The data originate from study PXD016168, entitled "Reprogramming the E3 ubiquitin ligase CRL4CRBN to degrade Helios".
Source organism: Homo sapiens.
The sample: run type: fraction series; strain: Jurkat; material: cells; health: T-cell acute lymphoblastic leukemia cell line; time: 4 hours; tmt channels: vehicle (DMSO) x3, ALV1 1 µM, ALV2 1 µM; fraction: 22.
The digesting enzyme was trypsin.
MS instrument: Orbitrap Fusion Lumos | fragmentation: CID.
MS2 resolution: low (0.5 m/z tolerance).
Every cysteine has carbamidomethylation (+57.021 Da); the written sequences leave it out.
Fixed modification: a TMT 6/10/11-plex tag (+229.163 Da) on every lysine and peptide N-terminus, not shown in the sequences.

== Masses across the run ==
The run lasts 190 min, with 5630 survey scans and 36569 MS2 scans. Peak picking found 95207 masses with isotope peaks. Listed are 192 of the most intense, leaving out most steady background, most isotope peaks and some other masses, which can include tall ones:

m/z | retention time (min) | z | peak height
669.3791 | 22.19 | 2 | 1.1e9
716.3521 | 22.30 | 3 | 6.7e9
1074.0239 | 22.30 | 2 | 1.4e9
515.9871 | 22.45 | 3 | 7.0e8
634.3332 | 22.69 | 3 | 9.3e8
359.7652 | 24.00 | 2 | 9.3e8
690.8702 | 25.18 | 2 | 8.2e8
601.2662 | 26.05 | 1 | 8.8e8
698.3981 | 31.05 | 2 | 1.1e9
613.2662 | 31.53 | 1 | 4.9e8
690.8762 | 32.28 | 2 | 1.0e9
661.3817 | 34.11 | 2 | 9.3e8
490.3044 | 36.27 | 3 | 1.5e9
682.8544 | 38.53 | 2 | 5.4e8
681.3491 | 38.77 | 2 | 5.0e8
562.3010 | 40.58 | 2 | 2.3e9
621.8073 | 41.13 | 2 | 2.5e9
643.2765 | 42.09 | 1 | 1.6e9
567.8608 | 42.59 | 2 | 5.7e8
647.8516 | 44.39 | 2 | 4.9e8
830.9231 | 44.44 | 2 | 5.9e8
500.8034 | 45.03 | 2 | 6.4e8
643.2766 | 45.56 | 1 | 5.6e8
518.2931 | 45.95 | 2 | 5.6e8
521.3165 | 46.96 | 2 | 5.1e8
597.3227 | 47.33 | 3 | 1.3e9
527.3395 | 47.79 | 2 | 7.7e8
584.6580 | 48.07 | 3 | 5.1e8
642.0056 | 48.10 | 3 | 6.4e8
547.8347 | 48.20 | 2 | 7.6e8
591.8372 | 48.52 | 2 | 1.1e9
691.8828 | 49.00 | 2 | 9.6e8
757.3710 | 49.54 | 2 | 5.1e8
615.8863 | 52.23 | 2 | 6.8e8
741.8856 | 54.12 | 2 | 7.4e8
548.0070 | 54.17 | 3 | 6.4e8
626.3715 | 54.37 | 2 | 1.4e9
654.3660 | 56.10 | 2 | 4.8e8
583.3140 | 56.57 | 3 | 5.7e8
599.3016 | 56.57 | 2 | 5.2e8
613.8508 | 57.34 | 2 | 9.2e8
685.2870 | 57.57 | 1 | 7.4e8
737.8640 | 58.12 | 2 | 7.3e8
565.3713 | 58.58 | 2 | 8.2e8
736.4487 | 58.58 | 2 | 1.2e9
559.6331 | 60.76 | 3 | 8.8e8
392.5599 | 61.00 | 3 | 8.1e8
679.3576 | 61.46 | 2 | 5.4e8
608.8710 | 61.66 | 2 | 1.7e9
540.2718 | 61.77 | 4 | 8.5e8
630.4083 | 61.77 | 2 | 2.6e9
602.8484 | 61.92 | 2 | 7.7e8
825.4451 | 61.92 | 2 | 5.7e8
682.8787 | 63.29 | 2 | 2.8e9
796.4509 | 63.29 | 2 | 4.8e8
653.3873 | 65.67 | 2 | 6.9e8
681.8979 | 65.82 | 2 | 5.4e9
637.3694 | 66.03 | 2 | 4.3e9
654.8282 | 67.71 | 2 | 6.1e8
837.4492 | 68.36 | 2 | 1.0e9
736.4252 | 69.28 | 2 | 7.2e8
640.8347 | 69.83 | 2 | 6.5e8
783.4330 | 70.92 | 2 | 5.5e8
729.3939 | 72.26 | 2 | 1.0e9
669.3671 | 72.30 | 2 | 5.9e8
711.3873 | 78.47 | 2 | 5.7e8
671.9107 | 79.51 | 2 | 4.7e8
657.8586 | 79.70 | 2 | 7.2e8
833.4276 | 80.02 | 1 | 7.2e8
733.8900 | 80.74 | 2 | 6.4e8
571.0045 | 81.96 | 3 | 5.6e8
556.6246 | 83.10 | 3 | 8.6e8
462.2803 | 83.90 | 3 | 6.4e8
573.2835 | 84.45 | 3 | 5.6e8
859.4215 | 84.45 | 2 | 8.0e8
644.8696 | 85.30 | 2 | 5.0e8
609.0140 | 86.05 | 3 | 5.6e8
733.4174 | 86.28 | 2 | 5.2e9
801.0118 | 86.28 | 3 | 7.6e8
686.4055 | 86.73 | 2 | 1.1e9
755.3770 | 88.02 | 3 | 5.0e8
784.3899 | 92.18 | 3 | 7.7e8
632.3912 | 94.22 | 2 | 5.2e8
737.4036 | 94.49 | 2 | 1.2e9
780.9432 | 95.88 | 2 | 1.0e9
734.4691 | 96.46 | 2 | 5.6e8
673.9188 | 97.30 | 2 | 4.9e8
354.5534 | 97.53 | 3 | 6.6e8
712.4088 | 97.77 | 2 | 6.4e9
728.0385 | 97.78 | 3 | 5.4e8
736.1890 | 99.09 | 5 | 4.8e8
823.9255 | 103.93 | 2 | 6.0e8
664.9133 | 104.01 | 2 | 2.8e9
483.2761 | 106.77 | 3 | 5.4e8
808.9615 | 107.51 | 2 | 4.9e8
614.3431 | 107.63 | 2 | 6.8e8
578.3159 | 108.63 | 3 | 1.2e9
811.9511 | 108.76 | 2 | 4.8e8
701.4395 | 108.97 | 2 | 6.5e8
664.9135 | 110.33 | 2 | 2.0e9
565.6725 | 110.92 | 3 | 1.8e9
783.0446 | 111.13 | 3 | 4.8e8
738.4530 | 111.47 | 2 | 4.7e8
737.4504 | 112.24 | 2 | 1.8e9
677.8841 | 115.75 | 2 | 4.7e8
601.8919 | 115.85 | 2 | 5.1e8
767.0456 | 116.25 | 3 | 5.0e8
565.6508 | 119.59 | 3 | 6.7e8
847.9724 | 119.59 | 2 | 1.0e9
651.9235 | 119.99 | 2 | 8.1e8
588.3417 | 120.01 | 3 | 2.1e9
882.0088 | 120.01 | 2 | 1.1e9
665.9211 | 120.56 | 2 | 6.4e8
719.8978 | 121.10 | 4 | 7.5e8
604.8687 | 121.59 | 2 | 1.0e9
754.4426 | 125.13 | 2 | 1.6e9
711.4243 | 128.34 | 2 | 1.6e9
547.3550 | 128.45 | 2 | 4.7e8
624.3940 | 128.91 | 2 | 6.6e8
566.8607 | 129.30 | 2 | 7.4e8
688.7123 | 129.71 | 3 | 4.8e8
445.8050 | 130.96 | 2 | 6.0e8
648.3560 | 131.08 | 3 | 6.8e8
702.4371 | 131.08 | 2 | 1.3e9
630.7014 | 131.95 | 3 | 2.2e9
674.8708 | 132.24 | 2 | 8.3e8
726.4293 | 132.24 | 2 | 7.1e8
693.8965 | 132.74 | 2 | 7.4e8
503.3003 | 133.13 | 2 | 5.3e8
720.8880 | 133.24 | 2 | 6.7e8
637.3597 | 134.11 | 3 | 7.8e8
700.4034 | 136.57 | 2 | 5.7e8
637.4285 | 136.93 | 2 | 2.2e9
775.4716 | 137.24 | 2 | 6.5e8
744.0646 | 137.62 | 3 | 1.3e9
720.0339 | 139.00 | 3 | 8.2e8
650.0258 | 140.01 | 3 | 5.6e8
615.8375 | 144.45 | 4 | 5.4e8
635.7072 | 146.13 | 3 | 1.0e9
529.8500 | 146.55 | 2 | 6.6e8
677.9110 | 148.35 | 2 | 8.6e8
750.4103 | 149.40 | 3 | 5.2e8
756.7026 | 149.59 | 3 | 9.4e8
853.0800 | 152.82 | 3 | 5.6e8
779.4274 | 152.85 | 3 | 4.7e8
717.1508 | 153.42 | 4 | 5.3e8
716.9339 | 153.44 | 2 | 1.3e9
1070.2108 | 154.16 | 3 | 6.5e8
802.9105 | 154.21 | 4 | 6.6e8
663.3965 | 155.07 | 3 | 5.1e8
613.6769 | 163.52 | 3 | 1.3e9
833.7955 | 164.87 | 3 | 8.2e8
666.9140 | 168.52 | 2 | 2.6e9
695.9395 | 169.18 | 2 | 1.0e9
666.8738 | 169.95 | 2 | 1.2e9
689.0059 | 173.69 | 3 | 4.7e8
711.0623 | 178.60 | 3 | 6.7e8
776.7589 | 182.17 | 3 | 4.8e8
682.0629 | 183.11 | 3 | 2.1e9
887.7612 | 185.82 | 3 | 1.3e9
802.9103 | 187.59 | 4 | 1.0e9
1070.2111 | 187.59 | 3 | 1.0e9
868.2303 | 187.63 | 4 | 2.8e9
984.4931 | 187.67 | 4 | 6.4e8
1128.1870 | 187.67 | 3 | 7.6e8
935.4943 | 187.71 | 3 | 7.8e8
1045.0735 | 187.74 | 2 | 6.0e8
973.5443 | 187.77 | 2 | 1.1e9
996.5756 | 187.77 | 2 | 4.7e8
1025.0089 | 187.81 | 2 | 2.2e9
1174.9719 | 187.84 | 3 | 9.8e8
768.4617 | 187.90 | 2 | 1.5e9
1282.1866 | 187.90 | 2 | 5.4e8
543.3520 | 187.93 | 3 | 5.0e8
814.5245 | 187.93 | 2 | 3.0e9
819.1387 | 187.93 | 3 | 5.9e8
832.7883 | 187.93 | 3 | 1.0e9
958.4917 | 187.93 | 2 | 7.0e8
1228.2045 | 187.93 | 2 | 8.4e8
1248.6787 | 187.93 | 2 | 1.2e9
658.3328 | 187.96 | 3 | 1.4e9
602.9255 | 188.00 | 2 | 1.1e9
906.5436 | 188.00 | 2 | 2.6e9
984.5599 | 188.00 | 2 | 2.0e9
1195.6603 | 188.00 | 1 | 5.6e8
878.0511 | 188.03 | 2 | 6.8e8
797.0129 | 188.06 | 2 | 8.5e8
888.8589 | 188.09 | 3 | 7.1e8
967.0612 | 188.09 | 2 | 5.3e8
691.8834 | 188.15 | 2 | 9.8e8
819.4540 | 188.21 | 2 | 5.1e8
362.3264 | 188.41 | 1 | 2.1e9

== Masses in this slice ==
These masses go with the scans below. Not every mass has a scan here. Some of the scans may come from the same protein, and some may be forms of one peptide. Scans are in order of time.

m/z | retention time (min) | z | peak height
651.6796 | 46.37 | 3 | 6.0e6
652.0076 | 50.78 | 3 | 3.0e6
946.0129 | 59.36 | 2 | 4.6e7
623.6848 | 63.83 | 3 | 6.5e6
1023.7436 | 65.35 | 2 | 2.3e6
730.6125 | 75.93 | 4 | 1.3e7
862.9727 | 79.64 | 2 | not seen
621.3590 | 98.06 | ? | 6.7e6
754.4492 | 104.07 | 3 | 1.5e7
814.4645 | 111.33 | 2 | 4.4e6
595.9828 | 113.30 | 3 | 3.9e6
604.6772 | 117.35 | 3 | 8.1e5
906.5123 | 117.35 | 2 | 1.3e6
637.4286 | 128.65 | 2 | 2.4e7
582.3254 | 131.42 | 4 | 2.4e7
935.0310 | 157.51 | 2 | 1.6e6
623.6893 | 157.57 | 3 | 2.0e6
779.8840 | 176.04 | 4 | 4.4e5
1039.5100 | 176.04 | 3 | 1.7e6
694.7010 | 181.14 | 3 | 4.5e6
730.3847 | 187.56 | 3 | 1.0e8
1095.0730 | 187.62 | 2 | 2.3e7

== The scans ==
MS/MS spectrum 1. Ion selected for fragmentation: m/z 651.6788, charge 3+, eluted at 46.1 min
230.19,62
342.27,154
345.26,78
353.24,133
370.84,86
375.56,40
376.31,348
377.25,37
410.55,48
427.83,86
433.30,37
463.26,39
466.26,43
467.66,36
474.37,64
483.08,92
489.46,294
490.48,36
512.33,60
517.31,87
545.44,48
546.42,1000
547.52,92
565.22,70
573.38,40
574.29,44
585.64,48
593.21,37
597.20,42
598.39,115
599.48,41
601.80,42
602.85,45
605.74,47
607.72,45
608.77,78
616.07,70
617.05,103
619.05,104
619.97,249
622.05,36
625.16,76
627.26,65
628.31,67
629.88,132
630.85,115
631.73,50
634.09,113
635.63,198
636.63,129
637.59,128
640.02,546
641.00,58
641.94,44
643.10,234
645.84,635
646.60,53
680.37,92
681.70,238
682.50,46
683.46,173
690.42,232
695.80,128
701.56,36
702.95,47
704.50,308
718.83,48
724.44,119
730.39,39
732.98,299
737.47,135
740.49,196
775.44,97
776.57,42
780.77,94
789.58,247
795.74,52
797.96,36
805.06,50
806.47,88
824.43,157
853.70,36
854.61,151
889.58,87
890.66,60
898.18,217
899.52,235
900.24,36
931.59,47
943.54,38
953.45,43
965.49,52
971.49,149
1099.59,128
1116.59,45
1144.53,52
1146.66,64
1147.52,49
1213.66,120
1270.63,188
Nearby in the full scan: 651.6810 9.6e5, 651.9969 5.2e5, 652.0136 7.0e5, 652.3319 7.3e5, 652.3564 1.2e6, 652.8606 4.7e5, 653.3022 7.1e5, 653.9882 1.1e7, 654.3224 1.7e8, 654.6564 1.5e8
Annotation:
376.31: y1
489.46: y2
546.42: y3
683.46: y4
342.27: y4++
740.49: y5
370.84: y5++
854.61: y6
427.83: y6++
718.83: y11++
805.06: y13++
345.26: b1
517.31: b3
680.37: b4
737.47: b5
824.43: b6
971.49: b7
1099.59: b8
1213.66: b9
1270.63: b10
704.50: b11++
732.98: b12++
789.58: b13++
806.47: b6-H2O
953.45: b7-H2O
598.39: b9-H2O++
645.84: precursor-H2O+++
377.25: y1 13C
490.48: y2 13C
547.52: y3 13C
Proposed sequence: DTAYGSFQNGHGIK (firm)

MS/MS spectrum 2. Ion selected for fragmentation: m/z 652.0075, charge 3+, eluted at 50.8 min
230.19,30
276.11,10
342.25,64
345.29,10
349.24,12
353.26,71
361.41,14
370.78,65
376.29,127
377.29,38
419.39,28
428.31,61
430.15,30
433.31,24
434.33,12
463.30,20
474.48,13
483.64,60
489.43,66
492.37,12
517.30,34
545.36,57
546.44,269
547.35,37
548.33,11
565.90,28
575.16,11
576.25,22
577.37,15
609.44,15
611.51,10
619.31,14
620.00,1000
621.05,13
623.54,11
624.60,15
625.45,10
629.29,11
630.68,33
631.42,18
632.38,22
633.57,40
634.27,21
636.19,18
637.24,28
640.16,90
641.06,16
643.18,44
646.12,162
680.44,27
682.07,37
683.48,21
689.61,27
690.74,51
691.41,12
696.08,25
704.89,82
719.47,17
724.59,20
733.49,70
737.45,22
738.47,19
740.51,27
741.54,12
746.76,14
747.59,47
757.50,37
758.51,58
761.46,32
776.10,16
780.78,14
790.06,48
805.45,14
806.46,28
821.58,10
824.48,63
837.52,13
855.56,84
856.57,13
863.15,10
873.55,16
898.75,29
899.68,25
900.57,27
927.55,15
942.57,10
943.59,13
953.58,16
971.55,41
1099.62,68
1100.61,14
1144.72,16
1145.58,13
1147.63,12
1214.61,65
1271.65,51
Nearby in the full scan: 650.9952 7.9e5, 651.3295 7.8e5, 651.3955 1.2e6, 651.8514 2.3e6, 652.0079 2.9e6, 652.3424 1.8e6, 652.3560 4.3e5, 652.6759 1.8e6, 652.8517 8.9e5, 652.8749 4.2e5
Compared with scan 1, this peptide measures about 0.99 Da heavier. Recurring here: that scan's b11++, b13++, y1, y3, y4, y4++, y5 and y5++.
Annotation:
376.29: y1
546.44: y3
683.48: y4
342.25: y4++
740.51: y5
370.78: y5++
855.56: y6
565.90: y8++
517.30: b3
680.44: b4
737.45: b5
824.48: b6
971.55: b7
1099.62: b8
1214.61: b9
1271.65: b10
704.89: b11++
733.49: b12++
790.06: b13++
806.46: b6-H2O
646.12: precursor-H2O+++
377.29: y1 13C
547.35: y3 13C
741.54: y5 13C
856.57: y6 13C
1100.61: b8 13C
Proposed sequence: DTAYGSFQN(deam)GHGIK (firm)

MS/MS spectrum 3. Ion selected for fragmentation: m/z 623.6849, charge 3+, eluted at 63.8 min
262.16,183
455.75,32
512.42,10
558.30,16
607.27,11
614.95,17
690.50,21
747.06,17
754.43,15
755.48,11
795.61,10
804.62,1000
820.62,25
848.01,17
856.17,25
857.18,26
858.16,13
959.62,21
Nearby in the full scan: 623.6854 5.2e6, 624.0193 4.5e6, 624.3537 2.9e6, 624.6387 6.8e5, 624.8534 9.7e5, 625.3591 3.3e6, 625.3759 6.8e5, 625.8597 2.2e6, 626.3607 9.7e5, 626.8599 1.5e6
Annotation:
262.16: y2
959.62: y9
754.43: b5
455.75: b6++
690.50: b11++
804.62: b13++
Proposed sequence: PGQLERPTSLALDSR (firm)

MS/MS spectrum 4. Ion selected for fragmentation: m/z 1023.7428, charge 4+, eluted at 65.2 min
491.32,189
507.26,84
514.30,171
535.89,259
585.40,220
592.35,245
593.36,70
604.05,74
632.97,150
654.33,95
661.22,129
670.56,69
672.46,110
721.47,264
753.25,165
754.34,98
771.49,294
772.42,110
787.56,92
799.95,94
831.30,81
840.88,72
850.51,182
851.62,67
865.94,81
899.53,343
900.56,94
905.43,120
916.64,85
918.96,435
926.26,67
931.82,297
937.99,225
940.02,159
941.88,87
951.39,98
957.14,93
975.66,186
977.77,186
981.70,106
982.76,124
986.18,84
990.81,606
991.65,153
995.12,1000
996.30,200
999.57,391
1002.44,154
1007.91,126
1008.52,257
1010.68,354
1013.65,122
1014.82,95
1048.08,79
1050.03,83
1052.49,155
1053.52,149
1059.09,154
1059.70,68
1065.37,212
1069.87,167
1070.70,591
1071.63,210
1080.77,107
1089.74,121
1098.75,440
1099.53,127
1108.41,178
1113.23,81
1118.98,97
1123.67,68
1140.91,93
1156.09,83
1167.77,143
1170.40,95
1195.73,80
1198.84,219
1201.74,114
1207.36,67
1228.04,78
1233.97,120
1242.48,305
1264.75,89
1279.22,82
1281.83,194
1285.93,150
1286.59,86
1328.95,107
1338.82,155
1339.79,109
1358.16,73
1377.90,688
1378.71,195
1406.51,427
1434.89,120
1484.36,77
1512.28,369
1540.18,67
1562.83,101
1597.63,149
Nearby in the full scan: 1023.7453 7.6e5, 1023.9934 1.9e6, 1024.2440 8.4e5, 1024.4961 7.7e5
Annotation:
491.32: y2
592.35: y3
721.47: y4
850.51: y5
1098.75: y16++
1198.84: y18++
1242.48: y19++
1285.93: y20++
1377.90: y22++
918.96: y22+++
1406.51: y23++
1434.89: y24++
1540.18: y27++
514.30: b3
585.40: b4
672.46: b5
771.49: b6
899.53: b7
1013.65: b8
1070.70: b9
1338.82: b13
940.02: b19-H2O++
977.77: b20++ or y14-H3PO4++
999.57: precursor-H3PO4++++
593.36: y3 13C
772.42: b6 13C
851.62: y5 13C
900.56: b7 13C
1014.82: b8 13C
1071.63: b9 13C
1339.79: b13 13C
Proposed sequence: NAVASVQNGPGGGPSSSSIGSASKSDESS(ph)TEETDK (speculative); or NAVASVQNGPGGGPSSSSIGSASKS(ph)DESSTEETDK (speculative); or NAVASVQNGPGGGPSSSSIGSASKSDES(ph)STEETDK (speculative); or NAVASVQNGPGGGPSSSSIGSAS(ph)KSDESSTEETDK (speculative)

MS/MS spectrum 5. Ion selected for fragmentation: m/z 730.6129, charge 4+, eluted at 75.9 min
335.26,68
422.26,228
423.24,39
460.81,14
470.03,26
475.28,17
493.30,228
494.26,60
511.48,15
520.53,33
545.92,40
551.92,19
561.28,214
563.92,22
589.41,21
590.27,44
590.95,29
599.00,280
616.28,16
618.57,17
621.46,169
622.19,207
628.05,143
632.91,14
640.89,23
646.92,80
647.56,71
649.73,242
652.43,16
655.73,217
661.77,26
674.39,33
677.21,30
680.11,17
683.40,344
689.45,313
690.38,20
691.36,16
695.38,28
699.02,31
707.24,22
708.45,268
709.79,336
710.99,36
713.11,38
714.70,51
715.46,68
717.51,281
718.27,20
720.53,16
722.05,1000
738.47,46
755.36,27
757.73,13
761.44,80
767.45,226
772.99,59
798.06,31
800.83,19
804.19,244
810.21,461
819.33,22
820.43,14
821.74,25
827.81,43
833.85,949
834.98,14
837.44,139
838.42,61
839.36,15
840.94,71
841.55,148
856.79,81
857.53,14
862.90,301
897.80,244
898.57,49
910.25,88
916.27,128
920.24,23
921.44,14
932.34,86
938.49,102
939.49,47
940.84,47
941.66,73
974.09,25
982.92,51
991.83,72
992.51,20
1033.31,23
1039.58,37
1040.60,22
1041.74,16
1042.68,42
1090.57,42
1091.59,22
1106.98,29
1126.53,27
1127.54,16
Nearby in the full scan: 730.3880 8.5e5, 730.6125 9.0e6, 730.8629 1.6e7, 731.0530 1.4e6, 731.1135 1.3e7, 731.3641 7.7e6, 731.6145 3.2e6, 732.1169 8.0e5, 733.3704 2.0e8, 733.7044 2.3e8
Annotation:
335.26: y2
422.26: y3
493.30: y4
621.46: y5
708.45: y6
837.44: y7
938.49: y8
1039.58: y9
1126.53: y10
1042.68: b7
646.92: b9++
561.28: b12+++
897.80: b13++
599.00: b13+++
628.05: b14+++
767.45: b18+++
810.21: b19+++
833.85: b20+++
862.90: b21+++
423.24: y3 13C
494.26: y4 13C
838.42: y7 13C
1040.60: y9 13C
1127.54: y10 13C
Proposed sequence: EQAAYHLHIYPQLSTTESQASCR (firm)

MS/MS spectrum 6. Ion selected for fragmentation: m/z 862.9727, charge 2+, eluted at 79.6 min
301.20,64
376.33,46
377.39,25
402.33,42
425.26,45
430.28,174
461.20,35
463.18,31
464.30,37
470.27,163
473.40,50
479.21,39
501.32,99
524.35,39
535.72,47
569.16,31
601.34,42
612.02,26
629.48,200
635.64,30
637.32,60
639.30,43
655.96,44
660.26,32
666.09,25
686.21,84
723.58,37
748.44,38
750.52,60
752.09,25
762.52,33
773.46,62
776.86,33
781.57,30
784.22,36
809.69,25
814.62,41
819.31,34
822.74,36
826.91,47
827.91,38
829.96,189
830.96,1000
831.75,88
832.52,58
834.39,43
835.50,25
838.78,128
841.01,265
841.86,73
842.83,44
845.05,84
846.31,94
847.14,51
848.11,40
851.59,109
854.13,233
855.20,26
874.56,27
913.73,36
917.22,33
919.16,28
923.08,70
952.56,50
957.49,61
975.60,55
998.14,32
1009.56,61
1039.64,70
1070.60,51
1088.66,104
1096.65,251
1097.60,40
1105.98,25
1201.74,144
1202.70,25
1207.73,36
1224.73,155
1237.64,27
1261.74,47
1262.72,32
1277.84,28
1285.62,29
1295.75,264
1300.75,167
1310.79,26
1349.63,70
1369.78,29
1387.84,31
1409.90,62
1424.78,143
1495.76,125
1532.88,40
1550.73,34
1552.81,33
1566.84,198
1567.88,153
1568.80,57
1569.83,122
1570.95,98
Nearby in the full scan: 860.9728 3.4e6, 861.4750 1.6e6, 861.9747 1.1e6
Annotation:
425.26: y3
524.35: y4
637.32: y5
750.52: y6
851.59: y7
952.56: y8
1039.64: y9
1096.65: y10
1224.73: y11
1295.75: y12
1424.78: y13
301.20: b1
430.28: b2
501.32: b3
629.48: b4
773.46: b6
874.56: b7
975.60: b8
1088.66: b9
1201.74: b10
1300.75: b11
1387.84: b12
1207.73: y11-NH3
957.49: b8-H2O
1070.60: b9-H2O
1369.78: b12-H2O
1532.88: b13-H2O
402.33: a2
473.40: a3
854.13: precursor-H2O++
1097.60: y10 13C
1202.70: b10 13C
Proposed sequence: AEAQGSTTLLVSYR (firm)

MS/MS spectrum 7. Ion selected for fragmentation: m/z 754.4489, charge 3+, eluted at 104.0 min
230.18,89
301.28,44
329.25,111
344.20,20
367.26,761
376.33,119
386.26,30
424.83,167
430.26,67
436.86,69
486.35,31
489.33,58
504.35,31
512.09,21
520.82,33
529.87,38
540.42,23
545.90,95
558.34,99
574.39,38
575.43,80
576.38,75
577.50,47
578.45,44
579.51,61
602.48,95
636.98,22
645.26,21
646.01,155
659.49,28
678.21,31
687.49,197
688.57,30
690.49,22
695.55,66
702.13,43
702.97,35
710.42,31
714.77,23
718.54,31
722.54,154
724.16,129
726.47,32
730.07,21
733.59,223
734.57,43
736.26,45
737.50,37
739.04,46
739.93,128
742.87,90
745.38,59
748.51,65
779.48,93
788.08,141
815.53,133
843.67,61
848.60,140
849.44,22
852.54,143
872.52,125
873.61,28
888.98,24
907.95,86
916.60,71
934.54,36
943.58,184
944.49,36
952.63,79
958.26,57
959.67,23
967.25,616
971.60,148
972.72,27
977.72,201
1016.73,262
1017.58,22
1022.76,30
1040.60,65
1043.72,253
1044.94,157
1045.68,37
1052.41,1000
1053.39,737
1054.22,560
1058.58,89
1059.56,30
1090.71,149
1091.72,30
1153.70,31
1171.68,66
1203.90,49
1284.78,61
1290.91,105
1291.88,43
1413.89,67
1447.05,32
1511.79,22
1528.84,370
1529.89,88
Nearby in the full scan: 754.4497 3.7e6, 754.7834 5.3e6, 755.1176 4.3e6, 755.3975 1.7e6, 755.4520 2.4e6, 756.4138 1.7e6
Annotation:
376.33: y1
733.59: y2
367.26: y2++
848.60: y3
424.83: y3++
977.72: y4
489.33: y4++
1090.71: y5
545.90: y5++
1203.90: y6
602.48: y6++
1290.91: y7
646.01: y7++
695.55: y8++
1447.05: y9
724.16: y9++
788.08: y10++
852.54: y11++
916.60: y12++
967.25: y13++
329.25: b1
430.26: b2
558.34: b3
687.49: b4
815.53: b5
872.52: b6
971.60: b7
486.35: b7++
1058.58: b8
529.87: b8++
1171.68: b9
1284.78: b10
1413.89: b11
1528.84: b12
943.58: b13++
959.67: y4-H2O
540.42: b3-H2O
1040.60: b8-H2O
1153.70: b9-H2O
1511.79: b12-NH3
301.28: a1
688.57: b4 13C
734.57: y2 13C
849.44: y3 13C
873.61: b6 13C
972.72: b7 13C
1059.56: b8 13C
1091.72: y5 13C
1291.88: y7 13C
1529.89: b12 13C
Proposed sequence: VTQEQGVSLLEDKK (firm)

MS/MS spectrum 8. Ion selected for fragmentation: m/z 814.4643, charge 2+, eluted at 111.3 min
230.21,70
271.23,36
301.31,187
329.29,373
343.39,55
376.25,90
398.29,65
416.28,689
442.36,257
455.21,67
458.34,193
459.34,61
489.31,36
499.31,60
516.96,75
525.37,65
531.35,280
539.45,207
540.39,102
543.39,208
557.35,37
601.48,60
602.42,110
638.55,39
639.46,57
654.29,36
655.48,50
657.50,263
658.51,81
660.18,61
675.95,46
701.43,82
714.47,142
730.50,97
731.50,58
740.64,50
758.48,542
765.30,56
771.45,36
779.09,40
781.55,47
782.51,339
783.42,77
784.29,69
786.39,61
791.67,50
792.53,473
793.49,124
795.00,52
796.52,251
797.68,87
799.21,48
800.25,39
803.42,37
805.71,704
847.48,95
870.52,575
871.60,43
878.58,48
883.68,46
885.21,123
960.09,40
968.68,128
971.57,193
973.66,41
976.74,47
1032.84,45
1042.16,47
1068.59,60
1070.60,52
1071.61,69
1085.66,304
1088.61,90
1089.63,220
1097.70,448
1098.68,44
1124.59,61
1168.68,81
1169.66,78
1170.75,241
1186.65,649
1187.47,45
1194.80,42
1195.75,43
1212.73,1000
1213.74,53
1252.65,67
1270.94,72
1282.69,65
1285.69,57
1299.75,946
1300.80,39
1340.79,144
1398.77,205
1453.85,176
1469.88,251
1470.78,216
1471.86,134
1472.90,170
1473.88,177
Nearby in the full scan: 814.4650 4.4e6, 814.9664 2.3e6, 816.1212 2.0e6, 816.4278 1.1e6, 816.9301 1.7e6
Annotation:
416.28: y3
531.35: y4
870.52: y7
971.57: y8
1085.66: y9
1186.65: y10
1299.75: y11
329.29: b1
442.36: b2
543.39: b3
657.50: b4
758.48: b5
968.68: b7
1097.70: b8
1212.73: b9
1340.79: b10
1453.85: b11
271.23: y2-NH3
398.29: y3-H2O
1068.59: y9-NH3
1168.68: y10-H2O
1282.69: y11-NH3
525.37: b3-H2O
639.46: b4-H2O
740.64: b5-H2O
1194.80: b9-H2O
1195.75: b9-NH3
301.31: a1
730.50: a5
805.71: precursor-H2O++
658.51: b4 13C
871.60: y7 13C
1098.68: b8 13C
1187.47: y10 13C
1213.74: b9 13C
1300.80: y11 13C
Proposed sequence: VLTNTPLEDQLR (firm)

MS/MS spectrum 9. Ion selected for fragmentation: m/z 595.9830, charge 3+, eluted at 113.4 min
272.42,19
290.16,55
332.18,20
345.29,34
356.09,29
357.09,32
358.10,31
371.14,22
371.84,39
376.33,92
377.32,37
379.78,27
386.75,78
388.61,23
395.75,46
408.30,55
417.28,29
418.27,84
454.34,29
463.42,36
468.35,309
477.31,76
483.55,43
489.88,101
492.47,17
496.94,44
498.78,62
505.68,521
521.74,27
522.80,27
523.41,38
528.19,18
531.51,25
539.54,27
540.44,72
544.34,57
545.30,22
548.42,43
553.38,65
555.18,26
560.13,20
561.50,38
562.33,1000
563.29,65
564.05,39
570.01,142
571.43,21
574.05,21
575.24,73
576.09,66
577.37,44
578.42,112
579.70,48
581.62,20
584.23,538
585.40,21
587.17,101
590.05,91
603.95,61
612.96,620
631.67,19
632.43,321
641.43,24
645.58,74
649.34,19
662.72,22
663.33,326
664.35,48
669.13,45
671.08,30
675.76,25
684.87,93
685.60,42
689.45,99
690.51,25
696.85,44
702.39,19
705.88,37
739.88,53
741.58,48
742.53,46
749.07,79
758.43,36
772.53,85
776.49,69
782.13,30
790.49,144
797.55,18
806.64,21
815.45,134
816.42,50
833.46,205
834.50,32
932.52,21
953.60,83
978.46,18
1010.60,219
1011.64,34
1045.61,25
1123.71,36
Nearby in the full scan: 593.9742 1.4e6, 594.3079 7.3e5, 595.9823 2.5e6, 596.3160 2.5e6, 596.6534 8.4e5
Annotation:
290.16: y2
418.27: y3
562.33: y5
663.33: y6
776.49: y7
833.46: y8
417.28: y8++
498.78: y9++
561.50: b3
689.45: b4
790.49: b5
953.60: b6
1010.60: b7
505.68: b7++
1123.71: b8
612.96: b9++
684.87: b11++
815.45: y8-H2O
489.88: y9-H2O++
772.53: b5-H2O
632.43: b10-H2O++
590.05: precursor-H2O+++
563.29: y5 13C
664.35: y6 13C
690.51: b4 13C
834.50: y8 13C
1011.64: b7 13C
Proposed sequence: LFAQTYGLTGSQDR (firm)

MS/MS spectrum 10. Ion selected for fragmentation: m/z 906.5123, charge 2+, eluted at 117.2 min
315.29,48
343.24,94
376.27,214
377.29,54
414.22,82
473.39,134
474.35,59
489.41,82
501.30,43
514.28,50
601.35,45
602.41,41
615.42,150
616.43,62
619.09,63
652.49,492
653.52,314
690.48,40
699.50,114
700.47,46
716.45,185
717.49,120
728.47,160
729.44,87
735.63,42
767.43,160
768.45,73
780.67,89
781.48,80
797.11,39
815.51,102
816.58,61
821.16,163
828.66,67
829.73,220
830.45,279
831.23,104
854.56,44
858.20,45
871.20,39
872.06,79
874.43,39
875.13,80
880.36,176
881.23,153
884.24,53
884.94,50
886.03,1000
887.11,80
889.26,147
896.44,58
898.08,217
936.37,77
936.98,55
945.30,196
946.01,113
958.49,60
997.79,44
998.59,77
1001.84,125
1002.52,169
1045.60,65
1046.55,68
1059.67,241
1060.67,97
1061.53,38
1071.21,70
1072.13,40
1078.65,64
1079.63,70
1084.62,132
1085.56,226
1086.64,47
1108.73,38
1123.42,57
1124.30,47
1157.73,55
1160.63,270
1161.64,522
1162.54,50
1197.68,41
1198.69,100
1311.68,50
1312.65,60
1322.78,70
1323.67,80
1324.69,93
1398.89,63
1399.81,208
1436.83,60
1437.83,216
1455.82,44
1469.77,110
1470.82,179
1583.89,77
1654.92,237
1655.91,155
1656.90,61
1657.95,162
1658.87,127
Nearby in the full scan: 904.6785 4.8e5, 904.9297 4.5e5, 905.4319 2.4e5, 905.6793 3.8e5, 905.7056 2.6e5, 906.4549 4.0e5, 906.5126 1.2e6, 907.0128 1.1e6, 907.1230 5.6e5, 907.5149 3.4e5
Annotation:
376.27: y1
489.41: y2
652.49: y3
767.43: y4
896.44: y5
1084.62: y7
1197.68: y8
1311.68: y9
1398.89: y10
1469.77: y11
343.24: b1
414.22: b2
501.30: b3
615.42: b4
728.47: b5
815.51: b6
1045.60: b8
1160.63: b9
1323.67: b10
1436.83: b11
315.29: a1
473.39: a3
377.29: y1 13C
616.43: b4 13C
729.44: b5 13C
768.45: y4 13C
816.58: b6 13C
Proposed sequence: LASNLSTEDYIK (firm)

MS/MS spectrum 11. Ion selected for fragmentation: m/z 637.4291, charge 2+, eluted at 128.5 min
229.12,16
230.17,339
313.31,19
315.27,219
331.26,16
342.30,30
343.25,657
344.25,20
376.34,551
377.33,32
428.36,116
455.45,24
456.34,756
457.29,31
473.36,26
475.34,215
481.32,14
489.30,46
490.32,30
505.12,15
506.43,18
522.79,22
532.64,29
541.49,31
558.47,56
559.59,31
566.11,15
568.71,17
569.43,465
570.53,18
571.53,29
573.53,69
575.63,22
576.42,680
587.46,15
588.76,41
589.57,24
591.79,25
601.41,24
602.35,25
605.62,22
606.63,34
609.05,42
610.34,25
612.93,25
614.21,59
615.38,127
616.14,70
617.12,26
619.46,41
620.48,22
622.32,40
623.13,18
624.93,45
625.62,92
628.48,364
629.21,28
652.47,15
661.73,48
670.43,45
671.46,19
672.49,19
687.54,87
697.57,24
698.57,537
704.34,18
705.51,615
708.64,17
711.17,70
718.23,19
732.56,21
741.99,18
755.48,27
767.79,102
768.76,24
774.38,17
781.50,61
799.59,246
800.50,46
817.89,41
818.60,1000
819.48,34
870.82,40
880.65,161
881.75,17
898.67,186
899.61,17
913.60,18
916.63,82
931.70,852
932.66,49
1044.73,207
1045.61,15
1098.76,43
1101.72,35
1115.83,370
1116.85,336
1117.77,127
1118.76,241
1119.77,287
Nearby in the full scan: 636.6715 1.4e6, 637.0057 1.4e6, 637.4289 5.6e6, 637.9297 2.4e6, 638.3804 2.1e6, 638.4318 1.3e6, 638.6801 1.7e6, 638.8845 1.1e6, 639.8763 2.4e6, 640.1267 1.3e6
Annotation:
376.34: y1
475.34: y2
576.42: y3
705.51: y4
818.60: y5
931.70: y6
343.25: b1
456.34: b2
569.43: b3
698.57: b4
799.59: b5
898.67: b6
558.47: y3-H2O
687.54: y4-H2O
781.50: b5-H2O
880.65: b6-H2O
315.27: a1
428.36: a2
541.49: a3
628.48: precursor-H2O++
377.33: y1 13C
457.29: b2 13C
570.53: b3 13C
819.48: y5 13C
881.75: b6-H2O 13C
899.61: b6 13C
932.66: y6 13C
Proposed sequence: LILETVK (firm)

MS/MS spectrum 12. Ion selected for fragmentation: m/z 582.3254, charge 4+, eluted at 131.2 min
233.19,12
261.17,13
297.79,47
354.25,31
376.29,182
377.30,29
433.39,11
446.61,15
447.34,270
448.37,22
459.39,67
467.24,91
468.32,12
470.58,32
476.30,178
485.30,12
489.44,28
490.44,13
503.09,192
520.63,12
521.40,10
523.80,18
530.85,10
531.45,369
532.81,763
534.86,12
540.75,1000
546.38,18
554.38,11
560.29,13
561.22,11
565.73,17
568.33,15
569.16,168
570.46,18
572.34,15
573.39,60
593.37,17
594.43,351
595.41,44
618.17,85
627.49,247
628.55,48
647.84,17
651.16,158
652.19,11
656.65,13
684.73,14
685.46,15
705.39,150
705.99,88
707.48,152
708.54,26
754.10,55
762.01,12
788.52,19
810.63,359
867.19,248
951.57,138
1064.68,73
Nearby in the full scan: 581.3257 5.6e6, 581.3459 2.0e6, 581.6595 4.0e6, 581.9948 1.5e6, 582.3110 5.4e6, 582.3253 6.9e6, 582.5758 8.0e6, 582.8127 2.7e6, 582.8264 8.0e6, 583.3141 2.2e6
Annotation:
376.29: y1
447.34: y2
594.43: y3
297.79: y3++
707.48: y4
354.25: y4++
459.39: y6++
810.63: b12++
540.75: b12+++
867.19: b13++
627.49: b14+++
651.16: b15+++
503.09: b11+++ or y11+++
705.39: b10++ or b4-H2O
377.30: y1 13C
448.37: y2 13C
595.41: y3 13C
708.54: y4 13C
Proposed sequence: CYLGPHLSHDPILFAK (firm)

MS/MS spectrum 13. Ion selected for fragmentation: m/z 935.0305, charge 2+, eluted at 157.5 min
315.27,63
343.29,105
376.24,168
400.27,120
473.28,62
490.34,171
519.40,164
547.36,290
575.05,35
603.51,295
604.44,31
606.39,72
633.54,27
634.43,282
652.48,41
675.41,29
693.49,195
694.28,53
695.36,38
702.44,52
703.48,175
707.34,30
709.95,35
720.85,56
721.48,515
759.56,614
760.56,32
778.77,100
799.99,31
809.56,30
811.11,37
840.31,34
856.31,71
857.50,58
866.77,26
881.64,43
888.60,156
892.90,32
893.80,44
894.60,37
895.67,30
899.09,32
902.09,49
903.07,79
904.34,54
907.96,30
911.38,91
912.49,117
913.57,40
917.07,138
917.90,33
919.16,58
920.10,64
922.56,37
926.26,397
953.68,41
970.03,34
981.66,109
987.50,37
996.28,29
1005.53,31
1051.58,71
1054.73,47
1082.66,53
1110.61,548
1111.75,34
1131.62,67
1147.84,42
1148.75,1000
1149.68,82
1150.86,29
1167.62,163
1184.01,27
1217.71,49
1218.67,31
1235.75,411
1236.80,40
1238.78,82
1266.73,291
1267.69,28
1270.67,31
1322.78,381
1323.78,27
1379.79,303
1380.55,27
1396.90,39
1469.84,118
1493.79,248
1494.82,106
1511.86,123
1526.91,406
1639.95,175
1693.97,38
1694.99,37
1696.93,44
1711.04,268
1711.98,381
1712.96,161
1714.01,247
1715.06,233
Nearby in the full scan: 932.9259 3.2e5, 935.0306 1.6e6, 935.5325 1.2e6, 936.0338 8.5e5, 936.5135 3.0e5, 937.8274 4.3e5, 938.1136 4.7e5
Annotation:
376.24: y1
490.34: y2
603.51: y3
702.44: y4
759.56: y5
888.60: y6
1051.58: y7
1148.75: y8
575.05: y8++
1235.75: y9
1322.78: y10
1469.84: y11
1526.91: y12
343.29: b1
400.27: b2
547.36: b3
634.43: b4
721.48: b5
981.66: b7
1110.61: b8
1167.62: b9
1266.73: b10
1379.79: b11
1493.79: b12
473.28: y2-NH3
1131.62: y8-NH3
1217.71: y9-H2O
703.48: b5-H2O
315.27: a1
519.40: a3
606.39: a4
693.49: a5
1082.66: a8
926.26: precursor-H2O++
604.44: y3 13C
760.56: y5 13C
1111.75: b8 13C
1236.80: y9 13C
1267.69: b10 13C
1323.78: y10 13C
1494.82: b12 13C
Proposed sequence: LGFSSPYEGVLNK (firm)

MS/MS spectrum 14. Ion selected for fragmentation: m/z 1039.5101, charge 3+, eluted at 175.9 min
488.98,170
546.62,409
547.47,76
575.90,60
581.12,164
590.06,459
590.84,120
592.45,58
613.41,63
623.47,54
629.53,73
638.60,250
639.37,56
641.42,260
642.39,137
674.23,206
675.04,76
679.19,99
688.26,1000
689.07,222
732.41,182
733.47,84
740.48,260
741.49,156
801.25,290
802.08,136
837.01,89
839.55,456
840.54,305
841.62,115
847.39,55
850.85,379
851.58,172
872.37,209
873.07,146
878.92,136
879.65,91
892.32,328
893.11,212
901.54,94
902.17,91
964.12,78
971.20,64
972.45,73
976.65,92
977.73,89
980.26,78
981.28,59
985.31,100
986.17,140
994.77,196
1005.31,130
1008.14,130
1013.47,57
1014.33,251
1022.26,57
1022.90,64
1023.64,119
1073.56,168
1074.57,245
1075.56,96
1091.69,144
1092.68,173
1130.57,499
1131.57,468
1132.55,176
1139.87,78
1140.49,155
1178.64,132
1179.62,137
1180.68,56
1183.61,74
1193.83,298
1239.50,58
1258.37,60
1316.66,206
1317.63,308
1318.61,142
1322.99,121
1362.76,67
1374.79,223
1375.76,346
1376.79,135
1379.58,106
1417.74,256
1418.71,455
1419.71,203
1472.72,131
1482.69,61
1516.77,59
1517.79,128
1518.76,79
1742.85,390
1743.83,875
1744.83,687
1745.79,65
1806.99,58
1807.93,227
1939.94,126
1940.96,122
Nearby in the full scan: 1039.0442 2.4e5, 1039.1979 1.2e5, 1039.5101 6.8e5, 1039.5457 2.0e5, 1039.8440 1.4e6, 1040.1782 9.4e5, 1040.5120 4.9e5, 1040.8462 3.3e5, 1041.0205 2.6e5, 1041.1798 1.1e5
Annotation:
732.41: y5
847.39: y6
1073.56: y8
1130.57: y9
1316.66: y10
1417.74: y11
1516.77: y12
1742.85: y14
872.37: y14++
1139.87: y19++
641.42: b5
740.48: b6
839.55: b7
976.65: b8
1091.69: b9
546.62: b9++
1178.64: b10
590.06: b10++
638.60: b11++
1374.79: b12
688.26: b12++
801.25: b14++
850.85: b15++
623.47: b5-H2O
892.32: b16-H2O++
985.31: b17-H2O++
613.41: a5
488.98: b8++ or y7++
642.39: b5 13C
733.47: y5 13C
741.49: b6 13C
840.54: b7 13C
Proposed sequence: GGPAEVVHDSPVPEVTWGPEDEELWR (firm)

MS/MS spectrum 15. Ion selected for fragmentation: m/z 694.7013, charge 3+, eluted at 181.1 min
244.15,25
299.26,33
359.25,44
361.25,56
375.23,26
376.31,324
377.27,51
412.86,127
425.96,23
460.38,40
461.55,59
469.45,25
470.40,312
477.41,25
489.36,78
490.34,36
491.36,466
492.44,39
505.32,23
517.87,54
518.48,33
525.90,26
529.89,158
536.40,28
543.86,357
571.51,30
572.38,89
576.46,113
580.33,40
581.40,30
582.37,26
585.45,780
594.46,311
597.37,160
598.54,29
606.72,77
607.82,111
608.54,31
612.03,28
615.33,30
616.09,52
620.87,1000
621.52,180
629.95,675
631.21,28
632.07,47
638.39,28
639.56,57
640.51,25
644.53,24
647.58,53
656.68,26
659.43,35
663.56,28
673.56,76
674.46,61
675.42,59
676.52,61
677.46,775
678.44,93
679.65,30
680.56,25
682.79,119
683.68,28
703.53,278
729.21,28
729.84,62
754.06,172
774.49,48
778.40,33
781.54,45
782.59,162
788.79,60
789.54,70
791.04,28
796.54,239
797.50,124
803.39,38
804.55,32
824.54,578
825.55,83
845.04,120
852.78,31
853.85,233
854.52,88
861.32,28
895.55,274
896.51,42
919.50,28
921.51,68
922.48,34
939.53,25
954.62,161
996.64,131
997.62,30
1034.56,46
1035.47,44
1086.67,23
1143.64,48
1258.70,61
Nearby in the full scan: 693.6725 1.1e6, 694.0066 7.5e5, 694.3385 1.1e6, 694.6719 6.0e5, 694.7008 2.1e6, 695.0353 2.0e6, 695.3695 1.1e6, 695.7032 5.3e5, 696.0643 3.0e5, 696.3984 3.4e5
Annotation:
376.31: y1
491.36: y2
677.46: y3
895.55: y5
996.64: y6
1143.64: y7
572.38: y7++
361.25: b1
460.38: b2
597.37: b3
939.53: b6
470.40: b6++
1086.67: b7
543.86: b7++
594.46: b8++
703.53: b10++
853.85: b12++
659.43: y3-H2O
921.51: b6-H2O
585.45: b8-H2O++
845.04: b12-H2O++
412.86: b5++ or y4++
620.87: b9-H2O++ or y8-H2O++
629.95: y8++ or b9++
796.54: b11++ or a5
824.54: y4 or b5
377.27: y1 13C
492.44: y2 13C
598.54: b3 13C
896.51: y5 13C
997.62: y6 13C
Proposed sequence: MVHVQDFTAFWDK (firm)

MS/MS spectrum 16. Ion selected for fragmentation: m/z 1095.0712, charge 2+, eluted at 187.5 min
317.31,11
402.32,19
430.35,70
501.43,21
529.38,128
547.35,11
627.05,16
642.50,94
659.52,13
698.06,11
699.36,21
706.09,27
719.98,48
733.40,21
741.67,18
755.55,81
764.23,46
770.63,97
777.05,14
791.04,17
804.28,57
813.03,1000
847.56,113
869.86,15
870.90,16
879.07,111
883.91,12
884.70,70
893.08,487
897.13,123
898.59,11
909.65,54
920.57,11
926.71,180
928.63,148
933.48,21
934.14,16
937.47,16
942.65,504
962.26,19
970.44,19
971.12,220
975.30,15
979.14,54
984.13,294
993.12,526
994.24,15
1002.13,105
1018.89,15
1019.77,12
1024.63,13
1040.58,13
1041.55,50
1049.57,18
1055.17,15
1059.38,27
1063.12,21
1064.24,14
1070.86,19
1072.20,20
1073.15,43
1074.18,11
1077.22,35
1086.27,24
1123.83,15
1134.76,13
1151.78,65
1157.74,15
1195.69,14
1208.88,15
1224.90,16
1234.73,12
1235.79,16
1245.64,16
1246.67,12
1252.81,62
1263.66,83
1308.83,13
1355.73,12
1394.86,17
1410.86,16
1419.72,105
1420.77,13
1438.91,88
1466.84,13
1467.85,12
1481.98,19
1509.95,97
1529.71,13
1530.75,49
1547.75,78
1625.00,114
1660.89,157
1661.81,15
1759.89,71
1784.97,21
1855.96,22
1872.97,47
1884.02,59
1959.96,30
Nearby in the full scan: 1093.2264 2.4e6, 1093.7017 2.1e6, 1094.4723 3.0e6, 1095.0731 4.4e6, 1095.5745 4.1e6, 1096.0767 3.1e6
Annotation:
937.47: y7
1263.66: y10
1419.72: y11
1547.75: y12
1660.89: y13
1759.89: y14
1872.97: y15
430.35: b2
529.38: b3
642.50: b4
770.63: b5
926.71: b6
1151.78: b8
1252.81: b9
1438.91: b10
719.98: b10++
1509.95: b11
755.55: b11++
1625.00: b12
813.03: b12++
1784.97: b13
893.08: b13++
1884.02: b14
942.65: b14++
993.12: b15++
733.40: y6-H2O
1530.75: y12-NH3
1855.96: y15-NH3
909.65: b6-NH3
984.13: b15-H2O++
501.43: a3
1086.27: precursor-H2O++
1420.77: y11 13C
1661.81: y13 13C
Proposed sequence: SLVLQRPQTWADCVTW (firm)

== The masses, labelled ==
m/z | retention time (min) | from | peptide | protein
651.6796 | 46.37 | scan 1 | DTAYGSFQNGHGIK | DOCK11
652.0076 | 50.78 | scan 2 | DTAYGSFQN(deam)GHGIK | DOCK11
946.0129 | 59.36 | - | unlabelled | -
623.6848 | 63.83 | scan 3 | PGQLERPTSLALDSR | MYO9B
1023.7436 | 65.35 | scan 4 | NAVASVQNGPGGGPSSSSIGSASKSDESS(ph)TEETDK (site uncertain) | THOC2
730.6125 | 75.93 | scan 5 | EQAAYHLHIYPQLSTTESQASCR | MYO9B
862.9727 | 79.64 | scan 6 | AEAQGSTTLLVSYR | NUP210
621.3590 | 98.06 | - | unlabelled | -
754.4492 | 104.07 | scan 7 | VTQEQGVSLLEDKK | MYO9B
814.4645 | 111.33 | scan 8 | VLTNTPLEDQLR | UBA1
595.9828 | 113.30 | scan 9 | LFAQTYGLTGSQDR | UBA1
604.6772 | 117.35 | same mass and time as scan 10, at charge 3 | LASNLSTEDYIK | THOC2
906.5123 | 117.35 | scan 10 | LASNLSTEDYIK | THOC2
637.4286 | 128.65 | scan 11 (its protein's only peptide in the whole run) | LILETVK | ANKRD11 (rests on one peptide)
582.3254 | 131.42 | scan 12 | CYLGPHLSHDPILFAK | THOC2
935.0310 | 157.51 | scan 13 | LGFSSPYEGVLNK | MYO9B
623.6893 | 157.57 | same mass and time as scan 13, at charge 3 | LGFSSPYEGVLNK | MYO9B
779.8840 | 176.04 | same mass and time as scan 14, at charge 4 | GGPAEVVHDSPVPEVTWGPEDEELWR | SCAP
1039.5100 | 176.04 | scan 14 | GGPAEVVHDSPVPEVTWGPEDEELWR | SCAP
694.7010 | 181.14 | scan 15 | MVHVQDFTAFWDK | ABCC4
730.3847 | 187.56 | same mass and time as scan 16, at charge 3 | SLVLQRPQTWADCVTW | UBA1
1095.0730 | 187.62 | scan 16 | SLVLQRPQTWADCVTW | UBA1

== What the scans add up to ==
- Scans 3, 5, 7 and 13: 4 peptides of Unconventional myosin-IXb (MYO9B, Q13459). These scans cover residues 13-35, 1182-1195, 1245-1259 and 1922-1934 of its 2157 residues.
- Scans 4, 10 and 12: 3 peptides of THO complex subunit 2 (THOC2, Q8NI27). These scans cover residues 436-451, 784-795 and 1195-1229 of its 1593 residues.
- Scans 8, 9 and 16: 3 peptides of Ubiquitin-like modifier-activating enzyme 1 (UBA1, P22314). These scans cover residues 163-174, 694-709 and 771-784 of its 1058 residues.